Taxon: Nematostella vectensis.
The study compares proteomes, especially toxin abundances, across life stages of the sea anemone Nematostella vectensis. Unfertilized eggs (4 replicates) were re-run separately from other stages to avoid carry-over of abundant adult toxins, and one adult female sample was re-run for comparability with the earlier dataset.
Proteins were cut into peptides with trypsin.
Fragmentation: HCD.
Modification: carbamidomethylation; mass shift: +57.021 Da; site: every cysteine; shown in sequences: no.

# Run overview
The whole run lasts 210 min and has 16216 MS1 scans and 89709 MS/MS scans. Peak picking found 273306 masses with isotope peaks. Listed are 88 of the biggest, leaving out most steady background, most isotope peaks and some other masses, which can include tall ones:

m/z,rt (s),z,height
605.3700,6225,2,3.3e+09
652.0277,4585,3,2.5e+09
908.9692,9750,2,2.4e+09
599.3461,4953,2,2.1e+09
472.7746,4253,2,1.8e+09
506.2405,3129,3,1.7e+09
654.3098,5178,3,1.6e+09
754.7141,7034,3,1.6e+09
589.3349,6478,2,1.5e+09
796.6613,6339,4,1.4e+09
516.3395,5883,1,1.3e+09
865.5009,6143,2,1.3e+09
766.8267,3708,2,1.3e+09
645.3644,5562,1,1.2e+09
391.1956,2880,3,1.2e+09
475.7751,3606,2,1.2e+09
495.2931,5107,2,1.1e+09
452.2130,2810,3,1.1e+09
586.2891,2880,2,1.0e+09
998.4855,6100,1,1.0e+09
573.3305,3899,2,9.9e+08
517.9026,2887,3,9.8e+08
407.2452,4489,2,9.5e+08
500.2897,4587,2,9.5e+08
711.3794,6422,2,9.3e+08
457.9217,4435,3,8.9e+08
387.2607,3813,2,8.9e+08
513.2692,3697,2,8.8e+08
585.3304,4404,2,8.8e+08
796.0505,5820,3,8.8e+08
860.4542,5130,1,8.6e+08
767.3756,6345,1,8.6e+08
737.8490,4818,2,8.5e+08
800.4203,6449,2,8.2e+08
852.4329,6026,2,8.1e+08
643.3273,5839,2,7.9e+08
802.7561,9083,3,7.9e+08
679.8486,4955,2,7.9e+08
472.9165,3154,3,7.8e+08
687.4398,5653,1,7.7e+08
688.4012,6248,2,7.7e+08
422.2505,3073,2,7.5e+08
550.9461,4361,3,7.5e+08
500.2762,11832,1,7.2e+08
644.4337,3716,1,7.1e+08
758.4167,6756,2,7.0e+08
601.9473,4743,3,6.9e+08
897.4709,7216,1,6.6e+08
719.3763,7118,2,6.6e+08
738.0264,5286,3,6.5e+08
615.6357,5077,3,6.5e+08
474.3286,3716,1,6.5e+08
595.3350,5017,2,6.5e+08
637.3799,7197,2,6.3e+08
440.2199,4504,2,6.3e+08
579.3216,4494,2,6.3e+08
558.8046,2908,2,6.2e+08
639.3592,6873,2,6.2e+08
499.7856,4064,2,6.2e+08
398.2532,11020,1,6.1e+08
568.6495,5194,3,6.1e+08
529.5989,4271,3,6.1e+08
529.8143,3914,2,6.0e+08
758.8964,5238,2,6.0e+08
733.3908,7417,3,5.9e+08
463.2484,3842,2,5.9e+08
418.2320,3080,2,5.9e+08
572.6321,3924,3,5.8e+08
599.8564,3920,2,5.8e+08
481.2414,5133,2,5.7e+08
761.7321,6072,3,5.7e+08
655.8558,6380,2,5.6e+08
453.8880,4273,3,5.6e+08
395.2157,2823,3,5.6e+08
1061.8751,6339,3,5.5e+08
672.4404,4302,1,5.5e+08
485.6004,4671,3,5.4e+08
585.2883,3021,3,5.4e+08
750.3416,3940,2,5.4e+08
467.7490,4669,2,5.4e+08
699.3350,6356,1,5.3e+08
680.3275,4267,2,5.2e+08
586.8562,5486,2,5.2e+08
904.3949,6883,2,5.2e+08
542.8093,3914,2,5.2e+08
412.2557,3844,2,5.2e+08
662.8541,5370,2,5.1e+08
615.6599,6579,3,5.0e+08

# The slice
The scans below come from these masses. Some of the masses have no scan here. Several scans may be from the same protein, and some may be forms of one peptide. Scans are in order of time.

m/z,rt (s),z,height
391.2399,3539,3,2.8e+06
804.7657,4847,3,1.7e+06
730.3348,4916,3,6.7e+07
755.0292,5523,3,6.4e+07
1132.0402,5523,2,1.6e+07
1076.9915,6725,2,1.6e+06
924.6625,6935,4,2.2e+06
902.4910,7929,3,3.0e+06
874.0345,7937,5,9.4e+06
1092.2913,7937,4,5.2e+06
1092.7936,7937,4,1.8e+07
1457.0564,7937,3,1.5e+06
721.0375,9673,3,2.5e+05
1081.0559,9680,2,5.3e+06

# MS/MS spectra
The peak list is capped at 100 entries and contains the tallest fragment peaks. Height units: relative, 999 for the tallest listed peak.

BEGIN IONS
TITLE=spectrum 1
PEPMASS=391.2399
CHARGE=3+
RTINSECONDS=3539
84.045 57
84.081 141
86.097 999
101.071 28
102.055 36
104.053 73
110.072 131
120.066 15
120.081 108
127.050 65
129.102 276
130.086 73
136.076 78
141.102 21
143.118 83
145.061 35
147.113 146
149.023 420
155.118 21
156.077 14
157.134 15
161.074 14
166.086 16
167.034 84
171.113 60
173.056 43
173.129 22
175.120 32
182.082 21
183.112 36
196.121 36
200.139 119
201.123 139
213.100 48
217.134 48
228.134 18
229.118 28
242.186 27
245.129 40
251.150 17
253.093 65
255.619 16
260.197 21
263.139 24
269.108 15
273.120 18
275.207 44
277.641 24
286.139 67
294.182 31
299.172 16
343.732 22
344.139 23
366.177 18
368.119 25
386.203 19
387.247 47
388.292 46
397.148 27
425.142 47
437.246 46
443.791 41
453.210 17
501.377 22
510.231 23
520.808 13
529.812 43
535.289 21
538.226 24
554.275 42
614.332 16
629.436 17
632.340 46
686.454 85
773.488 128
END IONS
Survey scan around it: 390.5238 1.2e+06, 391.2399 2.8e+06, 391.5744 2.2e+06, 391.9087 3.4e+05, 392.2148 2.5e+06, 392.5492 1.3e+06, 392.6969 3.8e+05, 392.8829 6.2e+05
Call: LGDLSGGAILKK [0.99]
Source protein: heme oxygenase (biliverdin-producing) (NEMVEDRAFT_v1g25425, A7SFB7)
Peak assignments:
- Imm-K-NH3, 84.081
- Imm-L/I, 86.097
- y(1)-H2O, 129.102
- y(1)-NH3, 130.086
- a(2), 143.118
- y(1), 147.113
- b(2), 171.113
- int. SGGA, 273.120
- y(2), 275.207
- b(3), 286.139
- int. GGAI, 299.172
- y(7)++, 343.732
- y(8)++, 387.247
- y(3), 388.292
- y(9)++, 443.791
- y(4), 501.377
- y(11)-H2O++, 520.808
- y(11)++, 529.812
- y(6), 629.436
- y(7), 686.454
- y(8), 773.488

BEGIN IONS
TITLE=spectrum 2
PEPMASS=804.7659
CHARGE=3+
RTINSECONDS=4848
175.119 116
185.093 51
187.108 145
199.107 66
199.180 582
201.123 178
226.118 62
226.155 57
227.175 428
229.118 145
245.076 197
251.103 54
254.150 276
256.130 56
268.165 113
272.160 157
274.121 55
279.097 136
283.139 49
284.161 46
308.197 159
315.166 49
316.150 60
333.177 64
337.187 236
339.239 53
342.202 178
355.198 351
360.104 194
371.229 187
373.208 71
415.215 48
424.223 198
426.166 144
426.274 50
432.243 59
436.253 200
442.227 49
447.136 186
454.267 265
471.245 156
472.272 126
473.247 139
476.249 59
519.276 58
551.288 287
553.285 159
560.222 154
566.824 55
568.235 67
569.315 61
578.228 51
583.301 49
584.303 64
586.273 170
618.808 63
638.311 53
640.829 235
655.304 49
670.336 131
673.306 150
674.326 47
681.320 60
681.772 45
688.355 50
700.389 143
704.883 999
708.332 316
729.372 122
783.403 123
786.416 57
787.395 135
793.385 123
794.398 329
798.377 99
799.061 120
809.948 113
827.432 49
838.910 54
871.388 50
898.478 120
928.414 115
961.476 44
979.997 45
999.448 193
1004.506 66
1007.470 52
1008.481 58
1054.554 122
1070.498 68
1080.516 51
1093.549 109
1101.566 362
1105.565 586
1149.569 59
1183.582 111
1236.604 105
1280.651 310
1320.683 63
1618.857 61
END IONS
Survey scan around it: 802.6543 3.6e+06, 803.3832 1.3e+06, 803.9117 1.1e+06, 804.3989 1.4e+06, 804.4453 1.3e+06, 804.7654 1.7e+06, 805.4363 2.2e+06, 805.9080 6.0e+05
Call: IIIDSHDPKLPEGTIVDMYKK [0.90]
Source protein: 2-oxoisovalerate dehydrogenase subunit alpha (NEMVEDRAFT_v1g183894, A7RZV6)
Peak assignments:
- a(2), 199.180
- b(2), 227.175
- int. GTI-H2O, 254.150
- int. GTI, 272.160
- int. IDS, 316.150
- int. PKL, 339.239
- int. IID, 342.202
- int. GTIV, 371.229
- int. DPKL, 454.267
- y(9)-NH3++, 519.276
- b(10)++, 566.824
- y(4), 569.315
- y(10)-H2O++, 583.301
- y(11)++, 640.829
- y(12)-H2O++, 688.355
- y(19)+++, 729.372
- y(6), 783.403
- b(7), 794.398
- y(14)++, 809.948
- y(9), 1054.554
- y(19)++, 1093.549
- y(10), 1183.582
- y(11), 1280.651
- y(14), 1618.857

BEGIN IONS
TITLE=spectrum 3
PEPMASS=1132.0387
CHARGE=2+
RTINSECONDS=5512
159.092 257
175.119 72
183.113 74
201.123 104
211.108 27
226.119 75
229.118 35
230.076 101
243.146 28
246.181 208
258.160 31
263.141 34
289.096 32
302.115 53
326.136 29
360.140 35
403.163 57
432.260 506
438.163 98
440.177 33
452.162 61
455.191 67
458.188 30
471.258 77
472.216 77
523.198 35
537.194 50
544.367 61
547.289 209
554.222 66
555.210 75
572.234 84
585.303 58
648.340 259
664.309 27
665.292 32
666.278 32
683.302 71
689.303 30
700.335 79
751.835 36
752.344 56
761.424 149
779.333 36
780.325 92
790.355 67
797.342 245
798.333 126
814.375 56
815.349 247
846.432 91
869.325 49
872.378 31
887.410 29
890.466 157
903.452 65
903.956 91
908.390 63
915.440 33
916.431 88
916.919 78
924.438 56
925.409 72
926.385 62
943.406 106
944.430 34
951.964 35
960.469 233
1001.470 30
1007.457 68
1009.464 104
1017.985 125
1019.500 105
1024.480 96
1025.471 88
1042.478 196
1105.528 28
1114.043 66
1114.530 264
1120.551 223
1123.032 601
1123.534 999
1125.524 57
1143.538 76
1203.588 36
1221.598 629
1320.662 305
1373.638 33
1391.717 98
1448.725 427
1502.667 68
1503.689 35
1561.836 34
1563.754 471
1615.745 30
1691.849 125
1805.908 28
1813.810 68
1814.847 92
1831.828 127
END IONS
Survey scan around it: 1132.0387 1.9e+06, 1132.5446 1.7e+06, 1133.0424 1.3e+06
Call: EVDNNKDGAVTTEELTDWVK [0.99]
Source protein: Reticulocalbin-3 (NEMVEDRAFT_v1g190767, A7SKE6)
Peak assignments:
- Imm-W, 159.092
- a(2), 201.123
- b(2)-H2O, 211.108
- b(2), 229.118
- int. DN, 230.076
- int. NK, 243.146
- y(2), 246.181
- int. DW, 302.115
- b(3)-H2O, 326.136
- int. TEE, 360.140
- int. TDW, 403.163
- y(3), 432.260
- b(4)-H2O, 440.177
- b(4), 458.188
- int. DNNK, 472.216
- y(4), 547.289
- b(5)-H2O, 554.222
- b(5)-NH3, 555.210
- b(5), 572.234
- y(5), 648.340
- b(6)-NH3, 683.302
- b(6), 700.335
- b(14)++, 751.835
- b(14)++ M+1, 752.344
- y(6), 761.424
- b(7)-H2O, 797.342
- b(7)-NH3, 798.333
- b(7), 815.349
- y(15)++, 846.432
- b(8), 872.378
- y(7), 890.466
- y(16)++, 903.452
- y(16)++ M+1, 903.956
- b(17)++, 916.431
- b(9)-H2O, 925.409
- b(9)-NH3, 926.385
- b(9), 943.406
- y(17)-NH3++, 951.964
- y(17)++, 960.469
- b(18)++, 1009.464
- y(18)++, 1017.985
- y(8), 1019.500
- b(10)-H2O, 1024.480
- b(10)-NH3, 1025.471
- b(10), 1042.478
- y(9), 1120.551
- p-H2O++, 1123.032
- p-NH3++, 1123.534
- b(11)-H2O, 1125.524
- b(11), 1143.538
- y(10)-H2O, 1203.588
- y(10), 1221.598
- y(11), 1320.662
- b(13), 1373.638
- y(12), 1391.717
- y(13), 1448.725
- b(14), 1502.667
- y(14), 1563.754
- b(15), 1615.745
- y(15), 1691.849
- y(16), 1805.908
- b(17)-H2O, 1813.810
- b(17), 1831.828

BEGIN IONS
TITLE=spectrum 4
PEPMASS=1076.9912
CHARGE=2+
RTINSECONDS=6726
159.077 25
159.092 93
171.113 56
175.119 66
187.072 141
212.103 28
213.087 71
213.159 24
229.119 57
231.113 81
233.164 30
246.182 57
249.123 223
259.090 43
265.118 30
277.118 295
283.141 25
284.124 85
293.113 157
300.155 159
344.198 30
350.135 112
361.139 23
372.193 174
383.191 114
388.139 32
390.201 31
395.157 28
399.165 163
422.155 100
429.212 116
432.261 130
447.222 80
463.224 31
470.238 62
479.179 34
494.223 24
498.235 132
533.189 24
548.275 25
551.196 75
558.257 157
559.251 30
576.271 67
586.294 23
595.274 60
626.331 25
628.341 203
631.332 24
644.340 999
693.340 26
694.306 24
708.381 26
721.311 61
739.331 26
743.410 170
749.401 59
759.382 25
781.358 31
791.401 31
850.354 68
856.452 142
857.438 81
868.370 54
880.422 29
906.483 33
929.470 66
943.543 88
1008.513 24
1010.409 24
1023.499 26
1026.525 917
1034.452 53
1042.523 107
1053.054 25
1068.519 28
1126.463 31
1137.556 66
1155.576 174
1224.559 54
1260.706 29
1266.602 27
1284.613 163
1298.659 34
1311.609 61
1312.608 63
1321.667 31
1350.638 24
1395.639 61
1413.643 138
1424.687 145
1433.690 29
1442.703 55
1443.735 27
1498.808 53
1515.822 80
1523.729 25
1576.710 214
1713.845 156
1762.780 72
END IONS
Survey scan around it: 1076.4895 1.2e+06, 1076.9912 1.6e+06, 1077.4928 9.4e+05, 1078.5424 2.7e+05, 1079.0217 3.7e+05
Call: EFLGEYEEEPGEVPDWVK as its M+1 isotope [0.99]
Source protein: Reticulocalbin-3 (NEMVEDRAFT_v1g190767, A7SKE6)
Peak assignments:
- int. GE-CO, 159.077
- Imm-W, 159.092
- int. LG, 171.113
- int. GE, 187.072
- int. PD, 213.087
- int. EV, 229.119
- y(2), 246.182
- a(2), 249.123
- int. EY-CO, 265.118
- b(2), 277.118
- int. EPG, 284.124
- int. EY, 293.113
- int. LGE, 300.155
- int. GEY, 350.135
- b(3)-H2O, 372.193
- int. PGEV, 383.191
- b(3), 390.201
- int. PDW, 399.165
- int. EYE, 422.155
- b(4)-H2O, 429.212
- y(3), 432.261
- b(4), 447.222
- int. GEYE, 479.179
- int. VPDW, 498.235
- a(5), 548.275
- int. EYEE, 551.196
- b(5)-H2O, 558.257
- b(5), 576.271
- int. PGEVPD, 595.274
- y(5)-H2O, 626.331
- y(5), 644.340
- b(6)-H2O, 721.311
- b(6), 739.331
- y(6), 743.410
- b(7)-H2O, 850.354
- b(7), 868.370
- y(8), 929.470
- y(9)-H2O, 1008.513
- y(9), 1026.525
- b(9), 1126.463
- y(10)-H2O, 1137.556
- y(10), 1155.576
- y(11)-H2O, 1266.602
- y(11), 1284.613
- y(12)-H2O, 1395.639
- y(12), 1413.643
- y(13), 1576.710
- y(15), 1762.780

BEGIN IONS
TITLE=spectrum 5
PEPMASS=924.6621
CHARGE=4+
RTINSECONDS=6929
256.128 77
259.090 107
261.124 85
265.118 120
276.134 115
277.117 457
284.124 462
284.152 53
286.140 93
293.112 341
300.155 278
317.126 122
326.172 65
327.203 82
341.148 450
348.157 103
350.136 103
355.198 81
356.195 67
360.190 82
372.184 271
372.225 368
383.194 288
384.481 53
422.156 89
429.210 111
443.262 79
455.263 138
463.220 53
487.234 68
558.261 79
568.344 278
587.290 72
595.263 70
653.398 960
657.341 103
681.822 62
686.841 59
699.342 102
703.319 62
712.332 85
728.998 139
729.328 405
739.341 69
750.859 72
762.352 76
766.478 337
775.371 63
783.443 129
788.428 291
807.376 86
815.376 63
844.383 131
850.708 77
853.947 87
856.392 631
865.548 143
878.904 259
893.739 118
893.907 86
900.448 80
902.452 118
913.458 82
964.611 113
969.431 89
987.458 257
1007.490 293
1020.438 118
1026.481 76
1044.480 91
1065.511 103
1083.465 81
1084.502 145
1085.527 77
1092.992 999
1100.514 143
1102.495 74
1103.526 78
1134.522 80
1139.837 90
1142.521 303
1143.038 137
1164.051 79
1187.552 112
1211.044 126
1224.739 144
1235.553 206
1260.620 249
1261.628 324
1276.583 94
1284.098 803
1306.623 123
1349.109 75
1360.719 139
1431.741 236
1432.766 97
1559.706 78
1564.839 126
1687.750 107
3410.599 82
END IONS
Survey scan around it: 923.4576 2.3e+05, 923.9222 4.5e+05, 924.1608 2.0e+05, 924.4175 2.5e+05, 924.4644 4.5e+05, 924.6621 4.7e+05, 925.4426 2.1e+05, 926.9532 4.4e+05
Call: EFLGEYEEEPGEVPDWVKDETNRFNEEYDK as its M+3 isotope [0.90]
Source protein: Reticulocalbin-3 (NEMVEDRAFT_v1g190767, A7SKE6)
Peak assignments:
- b(2), 277.117
- int. EPG, 284.124
- int. GEV, 286.140
- int. LGE, 300.155
- int. EVP, 326.172
- int. GEY, 350.136
- int. PGEV, 383.194
- int. EYE, 422.156
- b(4)-H2O, 429.210
- int. LGEY, 463.220
- b(5)-H2O, 558.261
- y(17)+++, 728.998
- y(17)+++ M+1, 729.328
- b(6), 739.341
- y(13)++, 844.383
- y(21)+++, 856.392
- y(14)++, 893.907
- y(16)++, 1044.480
- y(8)-NH3, 1083.465
- y(17)-NH3++, 1084.502
- y(17)++, 1092.992
- y(8), 1100.514
- y(18)++, 1142.521
- y(20)++, 1235.553
- y(21)++, 1284.098
- y(13), 1687.750

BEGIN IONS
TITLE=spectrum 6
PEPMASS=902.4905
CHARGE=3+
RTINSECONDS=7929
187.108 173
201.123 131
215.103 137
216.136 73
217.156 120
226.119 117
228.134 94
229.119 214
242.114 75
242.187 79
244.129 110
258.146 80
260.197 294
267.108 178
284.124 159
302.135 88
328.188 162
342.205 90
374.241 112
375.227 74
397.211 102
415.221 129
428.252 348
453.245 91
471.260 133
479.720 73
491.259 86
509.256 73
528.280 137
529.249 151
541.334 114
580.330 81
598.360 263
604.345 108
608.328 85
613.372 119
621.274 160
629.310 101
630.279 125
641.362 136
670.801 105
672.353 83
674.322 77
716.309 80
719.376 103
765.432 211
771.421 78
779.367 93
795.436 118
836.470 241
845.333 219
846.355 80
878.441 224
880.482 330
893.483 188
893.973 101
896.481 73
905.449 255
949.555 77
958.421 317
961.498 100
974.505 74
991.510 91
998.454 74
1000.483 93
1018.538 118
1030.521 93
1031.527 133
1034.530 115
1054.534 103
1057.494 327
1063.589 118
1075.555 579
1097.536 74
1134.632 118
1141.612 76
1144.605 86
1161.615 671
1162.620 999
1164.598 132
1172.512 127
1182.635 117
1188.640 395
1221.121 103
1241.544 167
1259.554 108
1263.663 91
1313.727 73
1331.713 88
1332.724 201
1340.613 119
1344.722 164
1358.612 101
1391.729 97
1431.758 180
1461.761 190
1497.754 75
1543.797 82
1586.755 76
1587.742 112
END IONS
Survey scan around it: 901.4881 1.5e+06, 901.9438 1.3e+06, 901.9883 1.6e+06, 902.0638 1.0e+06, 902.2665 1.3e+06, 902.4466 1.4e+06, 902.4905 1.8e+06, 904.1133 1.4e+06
Call: LDISKDVSDKLVQEANLAFMLNIK as its M+1 isotope [0.90]
Source protein: heme oxygenase (biliverdin-producing) (NEMVEDRAFT_v1g25425, A7SFB7)
Peak assignments:
- a(2), 201.123
- b(2), 229.119
- y(2)-H2O, 242.187
- y(2), 260.197
- b(3), 342.205
- y(3), 374.241
- b(6), 672.353
- y(6), 765.432
- b(7), 771.421
- y(7), 836.470
- p-NH3+++, 896.481
- y(8), 949.555
- b(18)-H2O++, 961.498
- y(9), 1063.589
- y(10), 1134.632
- y(11), 1263.663
- b(12), 1313.727
- y(12), 1391.729

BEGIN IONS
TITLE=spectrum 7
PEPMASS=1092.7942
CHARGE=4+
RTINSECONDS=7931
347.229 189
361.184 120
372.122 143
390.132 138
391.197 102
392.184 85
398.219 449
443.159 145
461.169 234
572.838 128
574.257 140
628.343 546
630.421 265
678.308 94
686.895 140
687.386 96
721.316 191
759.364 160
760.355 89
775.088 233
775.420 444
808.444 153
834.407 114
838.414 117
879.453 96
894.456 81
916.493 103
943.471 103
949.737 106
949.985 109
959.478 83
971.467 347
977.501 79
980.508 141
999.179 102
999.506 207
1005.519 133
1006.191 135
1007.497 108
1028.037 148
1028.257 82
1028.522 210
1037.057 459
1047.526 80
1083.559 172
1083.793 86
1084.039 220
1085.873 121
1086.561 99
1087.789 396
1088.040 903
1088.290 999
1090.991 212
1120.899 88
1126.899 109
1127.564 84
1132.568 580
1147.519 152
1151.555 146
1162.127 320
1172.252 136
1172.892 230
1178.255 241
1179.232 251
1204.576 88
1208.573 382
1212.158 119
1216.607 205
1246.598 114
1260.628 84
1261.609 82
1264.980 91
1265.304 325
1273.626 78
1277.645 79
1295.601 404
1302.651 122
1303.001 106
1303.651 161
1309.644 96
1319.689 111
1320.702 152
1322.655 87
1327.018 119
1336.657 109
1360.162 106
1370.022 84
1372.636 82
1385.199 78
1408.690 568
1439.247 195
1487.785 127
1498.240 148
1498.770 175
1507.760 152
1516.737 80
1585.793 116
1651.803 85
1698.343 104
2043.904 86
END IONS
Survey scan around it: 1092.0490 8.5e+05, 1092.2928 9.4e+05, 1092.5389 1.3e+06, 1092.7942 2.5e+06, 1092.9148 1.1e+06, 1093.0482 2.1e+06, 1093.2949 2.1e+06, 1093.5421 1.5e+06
Call: EEMAIFLHPESSPEMSEVHILETIEDIDRDKDGLISLK as its M+2 isotope [0.99]
Source protein: Reticulocalbin-3 (NEMVEDRAFT_v1g190767, A7SKE6)
Peak assignments:
- y(3), 347.229
- b(3)-H2O, 372.122
- b(3), 390.132
- int. FLH, 398.219
- b(4)-H2O, 443.159
- b(4), 461.169
- y(10)++, 572.838
- b(5), 574.257
- y(6), 630.421
- y(12)++, 686.895
- b(6), 721.316
- y(20)+++, 775.088
- y(20)+++ M+1, 775.420
- b(7), 834.407
- a(8), 943.471
- b(8), 971.467
- y(17)++, 980.508
- y(26)+++, 999.179
- y(26)+++ M+1, 999.506
- y(18)-H2O++, 1028.037
- y(18)++, 1037.057
- p-H2O++++, 1087.789
- p-NH3++++, 1088.040
- p-NH3++++ M+1, 1088.290
- b(19)++, 1090.991
- y(30)+++, 1132.568
- b(20)++, 1147.519
- y(20)++, 1162.127
- y(31)+++, 1178.255
- y(33)+++, 1264.980
- y(33)+++ M+1, 1265.304
- y(34)+++, 1302.651
- y(23)++, 1319.689
- y(36)+++, 1370.022
- y(24)++, 1385.199
- y(13), 1487.785
- y(30)++, 1698.343
- b(18), 2043.904

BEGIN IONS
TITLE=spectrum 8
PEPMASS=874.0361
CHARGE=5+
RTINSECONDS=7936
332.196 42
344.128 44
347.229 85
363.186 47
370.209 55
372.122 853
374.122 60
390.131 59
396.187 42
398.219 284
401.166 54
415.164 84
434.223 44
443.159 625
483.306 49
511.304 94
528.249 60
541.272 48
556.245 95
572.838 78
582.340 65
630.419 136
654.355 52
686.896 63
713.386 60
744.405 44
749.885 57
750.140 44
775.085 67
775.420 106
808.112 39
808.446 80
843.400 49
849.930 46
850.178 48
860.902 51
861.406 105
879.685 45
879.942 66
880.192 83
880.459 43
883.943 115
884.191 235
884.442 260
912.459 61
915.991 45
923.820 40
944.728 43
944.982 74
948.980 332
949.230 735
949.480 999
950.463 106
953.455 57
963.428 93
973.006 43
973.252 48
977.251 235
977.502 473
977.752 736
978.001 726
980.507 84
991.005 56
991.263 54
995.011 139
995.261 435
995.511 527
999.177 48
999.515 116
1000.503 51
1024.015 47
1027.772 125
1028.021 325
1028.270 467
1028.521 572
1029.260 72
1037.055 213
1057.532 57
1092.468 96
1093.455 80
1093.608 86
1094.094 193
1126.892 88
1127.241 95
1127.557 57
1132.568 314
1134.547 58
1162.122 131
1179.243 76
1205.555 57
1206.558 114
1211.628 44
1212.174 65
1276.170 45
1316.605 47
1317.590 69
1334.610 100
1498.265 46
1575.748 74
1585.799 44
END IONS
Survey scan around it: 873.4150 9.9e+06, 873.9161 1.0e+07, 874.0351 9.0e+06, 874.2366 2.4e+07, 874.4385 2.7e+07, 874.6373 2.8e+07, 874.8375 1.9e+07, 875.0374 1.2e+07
Call: EEMAIFLHPESSPEMSEVHILETIEDIDRDKDGLISLK [0.90]
Source protein: Reticulocalbin-3 (NEMVEDRAFT_v1g190767, A7SKE6)
Peak assignments:
- int. AIF, 332.196
- y(3), 347.229
- b(3)-H2O, 372.122
- b(3), 390.131
- int. FLH, 398.219
- int. PESS, 401.166
- b(4)-H2O, 443.159
- int. IFLH, 511.304
- b(5)-H2O, 556.245
- y(10)++, 572.838
- y(6), 630.419
- y(12)++, 686.896
- y(13)++, 744.405
- y(20)+++, 775.085
- y(20)+++ M+1, 775.420
- y(21)+++, 808.112
- y(21)+++ M+1, 808.446
- y(16)++, 915.991
- y(24)+++, 923.820
- b(8)-H2O, 953.455
- y(17)++, 980.507
- y(26)+++, 999.177
- y(26)+++ M+1, 999.515
- y(18)++, 1037.055
- y(19)++, 1093.608
- y(30)+++, 1132.568
- y(20)++, 1162.122
- y(22)++, 1276.170
- y(26)++, 1498.265

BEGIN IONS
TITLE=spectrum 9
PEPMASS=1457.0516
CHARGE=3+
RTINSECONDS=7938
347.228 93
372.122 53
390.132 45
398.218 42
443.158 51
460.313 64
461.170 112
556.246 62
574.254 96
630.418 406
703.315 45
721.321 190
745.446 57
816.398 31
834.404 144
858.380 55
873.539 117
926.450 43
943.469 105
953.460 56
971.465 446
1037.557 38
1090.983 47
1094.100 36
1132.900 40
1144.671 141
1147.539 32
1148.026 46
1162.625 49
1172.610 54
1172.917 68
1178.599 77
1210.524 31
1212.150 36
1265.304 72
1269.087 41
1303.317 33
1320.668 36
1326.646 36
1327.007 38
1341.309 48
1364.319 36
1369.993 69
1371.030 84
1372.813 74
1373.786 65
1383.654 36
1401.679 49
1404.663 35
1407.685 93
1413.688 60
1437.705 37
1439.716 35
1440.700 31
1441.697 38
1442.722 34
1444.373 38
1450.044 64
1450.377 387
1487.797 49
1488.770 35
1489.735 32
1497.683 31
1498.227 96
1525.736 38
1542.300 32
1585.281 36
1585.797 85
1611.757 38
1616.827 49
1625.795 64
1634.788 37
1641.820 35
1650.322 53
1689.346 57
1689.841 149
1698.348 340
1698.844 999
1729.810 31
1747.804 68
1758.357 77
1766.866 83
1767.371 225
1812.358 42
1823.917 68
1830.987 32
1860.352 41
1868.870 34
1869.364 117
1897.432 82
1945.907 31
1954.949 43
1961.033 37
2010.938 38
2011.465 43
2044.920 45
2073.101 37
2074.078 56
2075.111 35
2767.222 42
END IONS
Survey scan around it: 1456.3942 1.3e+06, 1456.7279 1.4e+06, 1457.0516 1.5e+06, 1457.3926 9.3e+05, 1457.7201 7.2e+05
Call: EEMAIFLHPESSPEMSEVHILETIEDIDRDKDGLISLK as its M+3 isotope [0.99]
Source protein: Reticulocalbin-3 (NEMVEDRAFT_v1g190767, A7SKE6)
Peak assignments:
- y(3), 347.228
- b(3)-H2O, 372.122
- b(3), 390.132
- int. FLH, 398.218
- b(4)-H2O, 443.158
- y(4), 460.313
- b(4), 461.170
- b(5)-H2O, 556.246
- b(5), 574.254
- y(6), 630.418
- b(6)-H2O, 703.315
- b(6), 721.321
- y(7), 745.446
- b(7)-H2O, 816.398
- b(7), 834.404
- y(8), 873.539
- a(8), 943.469
- b(8)-H2O, 953.460
- b(8), 971.465
- b(19)++, 1090.983
- y(10), 1144.671
- p-H2O+++, 1450.044
- p-NH3+++, 1450.377
- y(13), 1487.797
- b(26)++, 1497.683
- b(28)++, 1611.757
- y(30)-H2O++, 1689.346
- y(30)-NH3++, 1689.841
- y(30)++, 1698.348
- y(30)++ M+1, 1698.844
- y(31)-NH3++, 1758.357
- y(31)++, 1766.866
- y(31)++ M+1, 1767.371
- y(16), 1830.987
- b(32)-NH3++, 1860.352
- b(32)++, 1868.870
- b(32)++ M+1, 1869.364
- y(18), 2073.101

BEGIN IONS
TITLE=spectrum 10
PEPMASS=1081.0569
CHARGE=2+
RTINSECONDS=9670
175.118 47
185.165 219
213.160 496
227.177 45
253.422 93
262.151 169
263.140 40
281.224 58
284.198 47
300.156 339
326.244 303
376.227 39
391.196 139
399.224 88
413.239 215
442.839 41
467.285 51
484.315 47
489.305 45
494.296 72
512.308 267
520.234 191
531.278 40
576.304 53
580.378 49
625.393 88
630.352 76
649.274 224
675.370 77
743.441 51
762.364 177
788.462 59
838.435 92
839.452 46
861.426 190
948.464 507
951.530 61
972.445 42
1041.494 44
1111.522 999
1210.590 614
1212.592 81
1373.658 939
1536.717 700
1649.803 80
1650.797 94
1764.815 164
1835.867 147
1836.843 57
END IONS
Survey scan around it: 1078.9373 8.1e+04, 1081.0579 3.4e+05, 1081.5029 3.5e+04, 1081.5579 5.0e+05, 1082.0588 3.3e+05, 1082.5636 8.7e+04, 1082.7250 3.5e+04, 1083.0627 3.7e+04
Call: VLLADLYYVYSVLEEESR [0.99]
Source protein: heme oxygenase (biliverdin-producing) (NEMVEDRAFT_v1g25425, A7SFB7)
Peak assignments:
- y(1), 175.118
- a(2), 185.165
- b(2), 213.160
- int. LL, 227.177
- y(2), 262.151
- int. YV, 263.140
- int. LAD, 300.156
- b(3), 326.244
- y(3), 391.196
- int. LLAD, 413.239
- a(5), 484.315
- b(5)-H2O, 494.296
- b(5), 512.308
- y(4), 520.234
- b(6), 625.393
- y(5), 649.274
- y(6), 762.364
- b(7), 788.462
- y(7), 861.426
- y(8), 948.464
- b(8), 951.530
- y(9), 1111.522
- y(10), 1210.590
- y(11), 1373.658
- y(12), 1536.717
- y(13), 1649.803
- y(13) M+1, 1650.797
- y(14), 1764.815
- y(15), 1835.867

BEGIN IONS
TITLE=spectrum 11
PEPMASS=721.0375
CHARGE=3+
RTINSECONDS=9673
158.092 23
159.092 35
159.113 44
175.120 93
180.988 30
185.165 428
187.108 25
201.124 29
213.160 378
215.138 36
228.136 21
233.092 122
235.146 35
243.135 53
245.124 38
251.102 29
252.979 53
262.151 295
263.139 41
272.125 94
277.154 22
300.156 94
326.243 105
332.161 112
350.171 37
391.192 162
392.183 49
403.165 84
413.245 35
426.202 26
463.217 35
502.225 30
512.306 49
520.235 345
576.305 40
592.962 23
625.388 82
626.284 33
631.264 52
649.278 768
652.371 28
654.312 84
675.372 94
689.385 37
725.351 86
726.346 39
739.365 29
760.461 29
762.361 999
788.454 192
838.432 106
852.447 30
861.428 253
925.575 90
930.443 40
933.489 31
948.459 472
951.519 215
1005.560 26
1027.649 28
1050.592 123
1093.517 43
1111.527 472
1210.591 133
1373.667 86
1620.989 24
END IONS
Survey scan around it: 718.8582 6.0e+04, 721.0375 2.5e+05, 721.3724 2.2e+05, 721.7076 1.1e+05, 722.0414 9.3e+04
Same neutral mass as scan 10, at another charge and at about the same time. Shared peaks include that scan's y(4), y(5), y(6), y(7), y(8), y(9), y(10) and y(11).
Call: VLLADLYYVYSVLEEESR [0.99]
Source protein: heme oxygenase (biliverdin-producing) (NEMVEDRAFT_v1g25425, A7SFB7)
Peak assignments:
- y(1)-NH3, 158.092
- int. SV-CO, 159.113
- y(1), 175.120
- a(2), 185.165
- int. SV, 187.108
- b(2), 213.160
- int. LE-CO, 215.138
- int. YS-H2O, 233.092
- int. YV-CO, 235.146
- int. LE, 243.135
- y(2)-NH3, 245.124
- int. YS, 251.102
- y(2), 262.151
- int. YV, 263.139
- int. LY, 277.154
- int. LAD, 300.156
- b(3), 326.243
- int. VYS-H2O, 332.161
- int. VYS, 350.171
- y(3), 391.192
- int. DLY, 392.183
- int. YYV, 426.202
- int. ADLY, 463.217
- y(4)-H2O, 502.225
- b(5), 512.306
- y(4), 520.235
- b(6), 625.388
- y(5)-H2O, 631.264
- y(5), 649.278
- a(7), 760.461
- y(6), 762.361
- b(7), 788.454
- y(7), 861.428
- y(8)-H2O, 930.443
- y(8), 948.459
- b(8), 951.519
- b(9), 1050.592
- y(9)-H2O, 1093.517
- y(9), 1111.527
- y(10), 1210.591
- y(11), 1373.667

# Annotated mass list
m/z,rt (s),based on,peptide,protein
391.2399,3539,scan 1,LGDLSGGAILKK,heme oxygenase (biliverdin-producing) (A7SFB7)
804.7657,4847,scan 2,IIIDSHDPKLPEGTIVDMYKK,2-oxoisovalerate dehydrogenase subunit alpha (A7RZV6)
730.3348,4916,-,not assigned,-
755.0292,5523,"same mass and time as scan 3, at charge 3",EVDNNKDGAVTTEELTDWVK,Reticulocalbin-3 (A7SKE6)
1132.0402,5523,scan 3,EVDNNKDGAVTTEELTDWVK,Reticulocalbin-3 (A7SKE6)
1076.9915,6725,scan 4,EFLGEYEEEPGEVPDWVK as its M+1 isotope,Reticulocalbin-3 (A7SKE6)
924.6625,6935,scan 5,EFLGEYEEEPGEVPDWVKDETNRFNEEYDK as its M+3 isotope,Reticulocalbin-3 (A7SKE6)
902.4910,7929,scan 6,LDISKDVSDKLVQEANLAFMLNIK as its M+1 isotope,heme oxygenase (biliverdin-producing) (A7SFB7)
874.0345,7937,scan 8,EEMAIFLHPESSPEMSEVHILETIEDIDRDKDGLISLK,Reticulocalbin-3 (A7SKE6)
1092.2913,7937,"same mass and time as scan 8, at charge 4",EEMAIFLHPESSPEMSEVHILETIEDIDRDKDGLISLK,Reticulocalbin-3 (A7SKE6)
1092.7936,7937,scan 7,EEMAIFLHPESSPEMSEVHILETIEDIDRDKDGLISLK as its M+2 isotope,Reticulocalbin-3 (A7SKE6)
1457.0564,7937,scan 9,EEMAIFLHPESSPEMSEVHILETIEDIDRDKDGLISLK as its M+3 isotope,Reticulocalbin-3 (A7SKE6)
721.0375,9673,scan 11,VLLADLYYVYSVLEEESR,heme oxygenase (biliverdin-producing) (A7SFB7)
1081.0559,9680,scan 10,VLLADLYYVYSVLEEESR,heme oxygenase (biliverdin-producing) (A7SFB7)

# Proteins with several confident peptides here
- Scans 1, 6, 10 and 11: 3 peptides of heme oxygenase (biliverdin-producing) (NEMVEDRAFT_v1g25425, A7SFB7). These scans cover residues 37-54, 126-137 and 177-200 of its 206 residues.
- Scans 3, 4, 5, 7, 8 and 9: 4 peptides of Reticulocalbin-3 (NEMVEDRAFT_v1g190767, A7SKE6). These scans cover residues 79-98 and 169-236 of its 308 residues.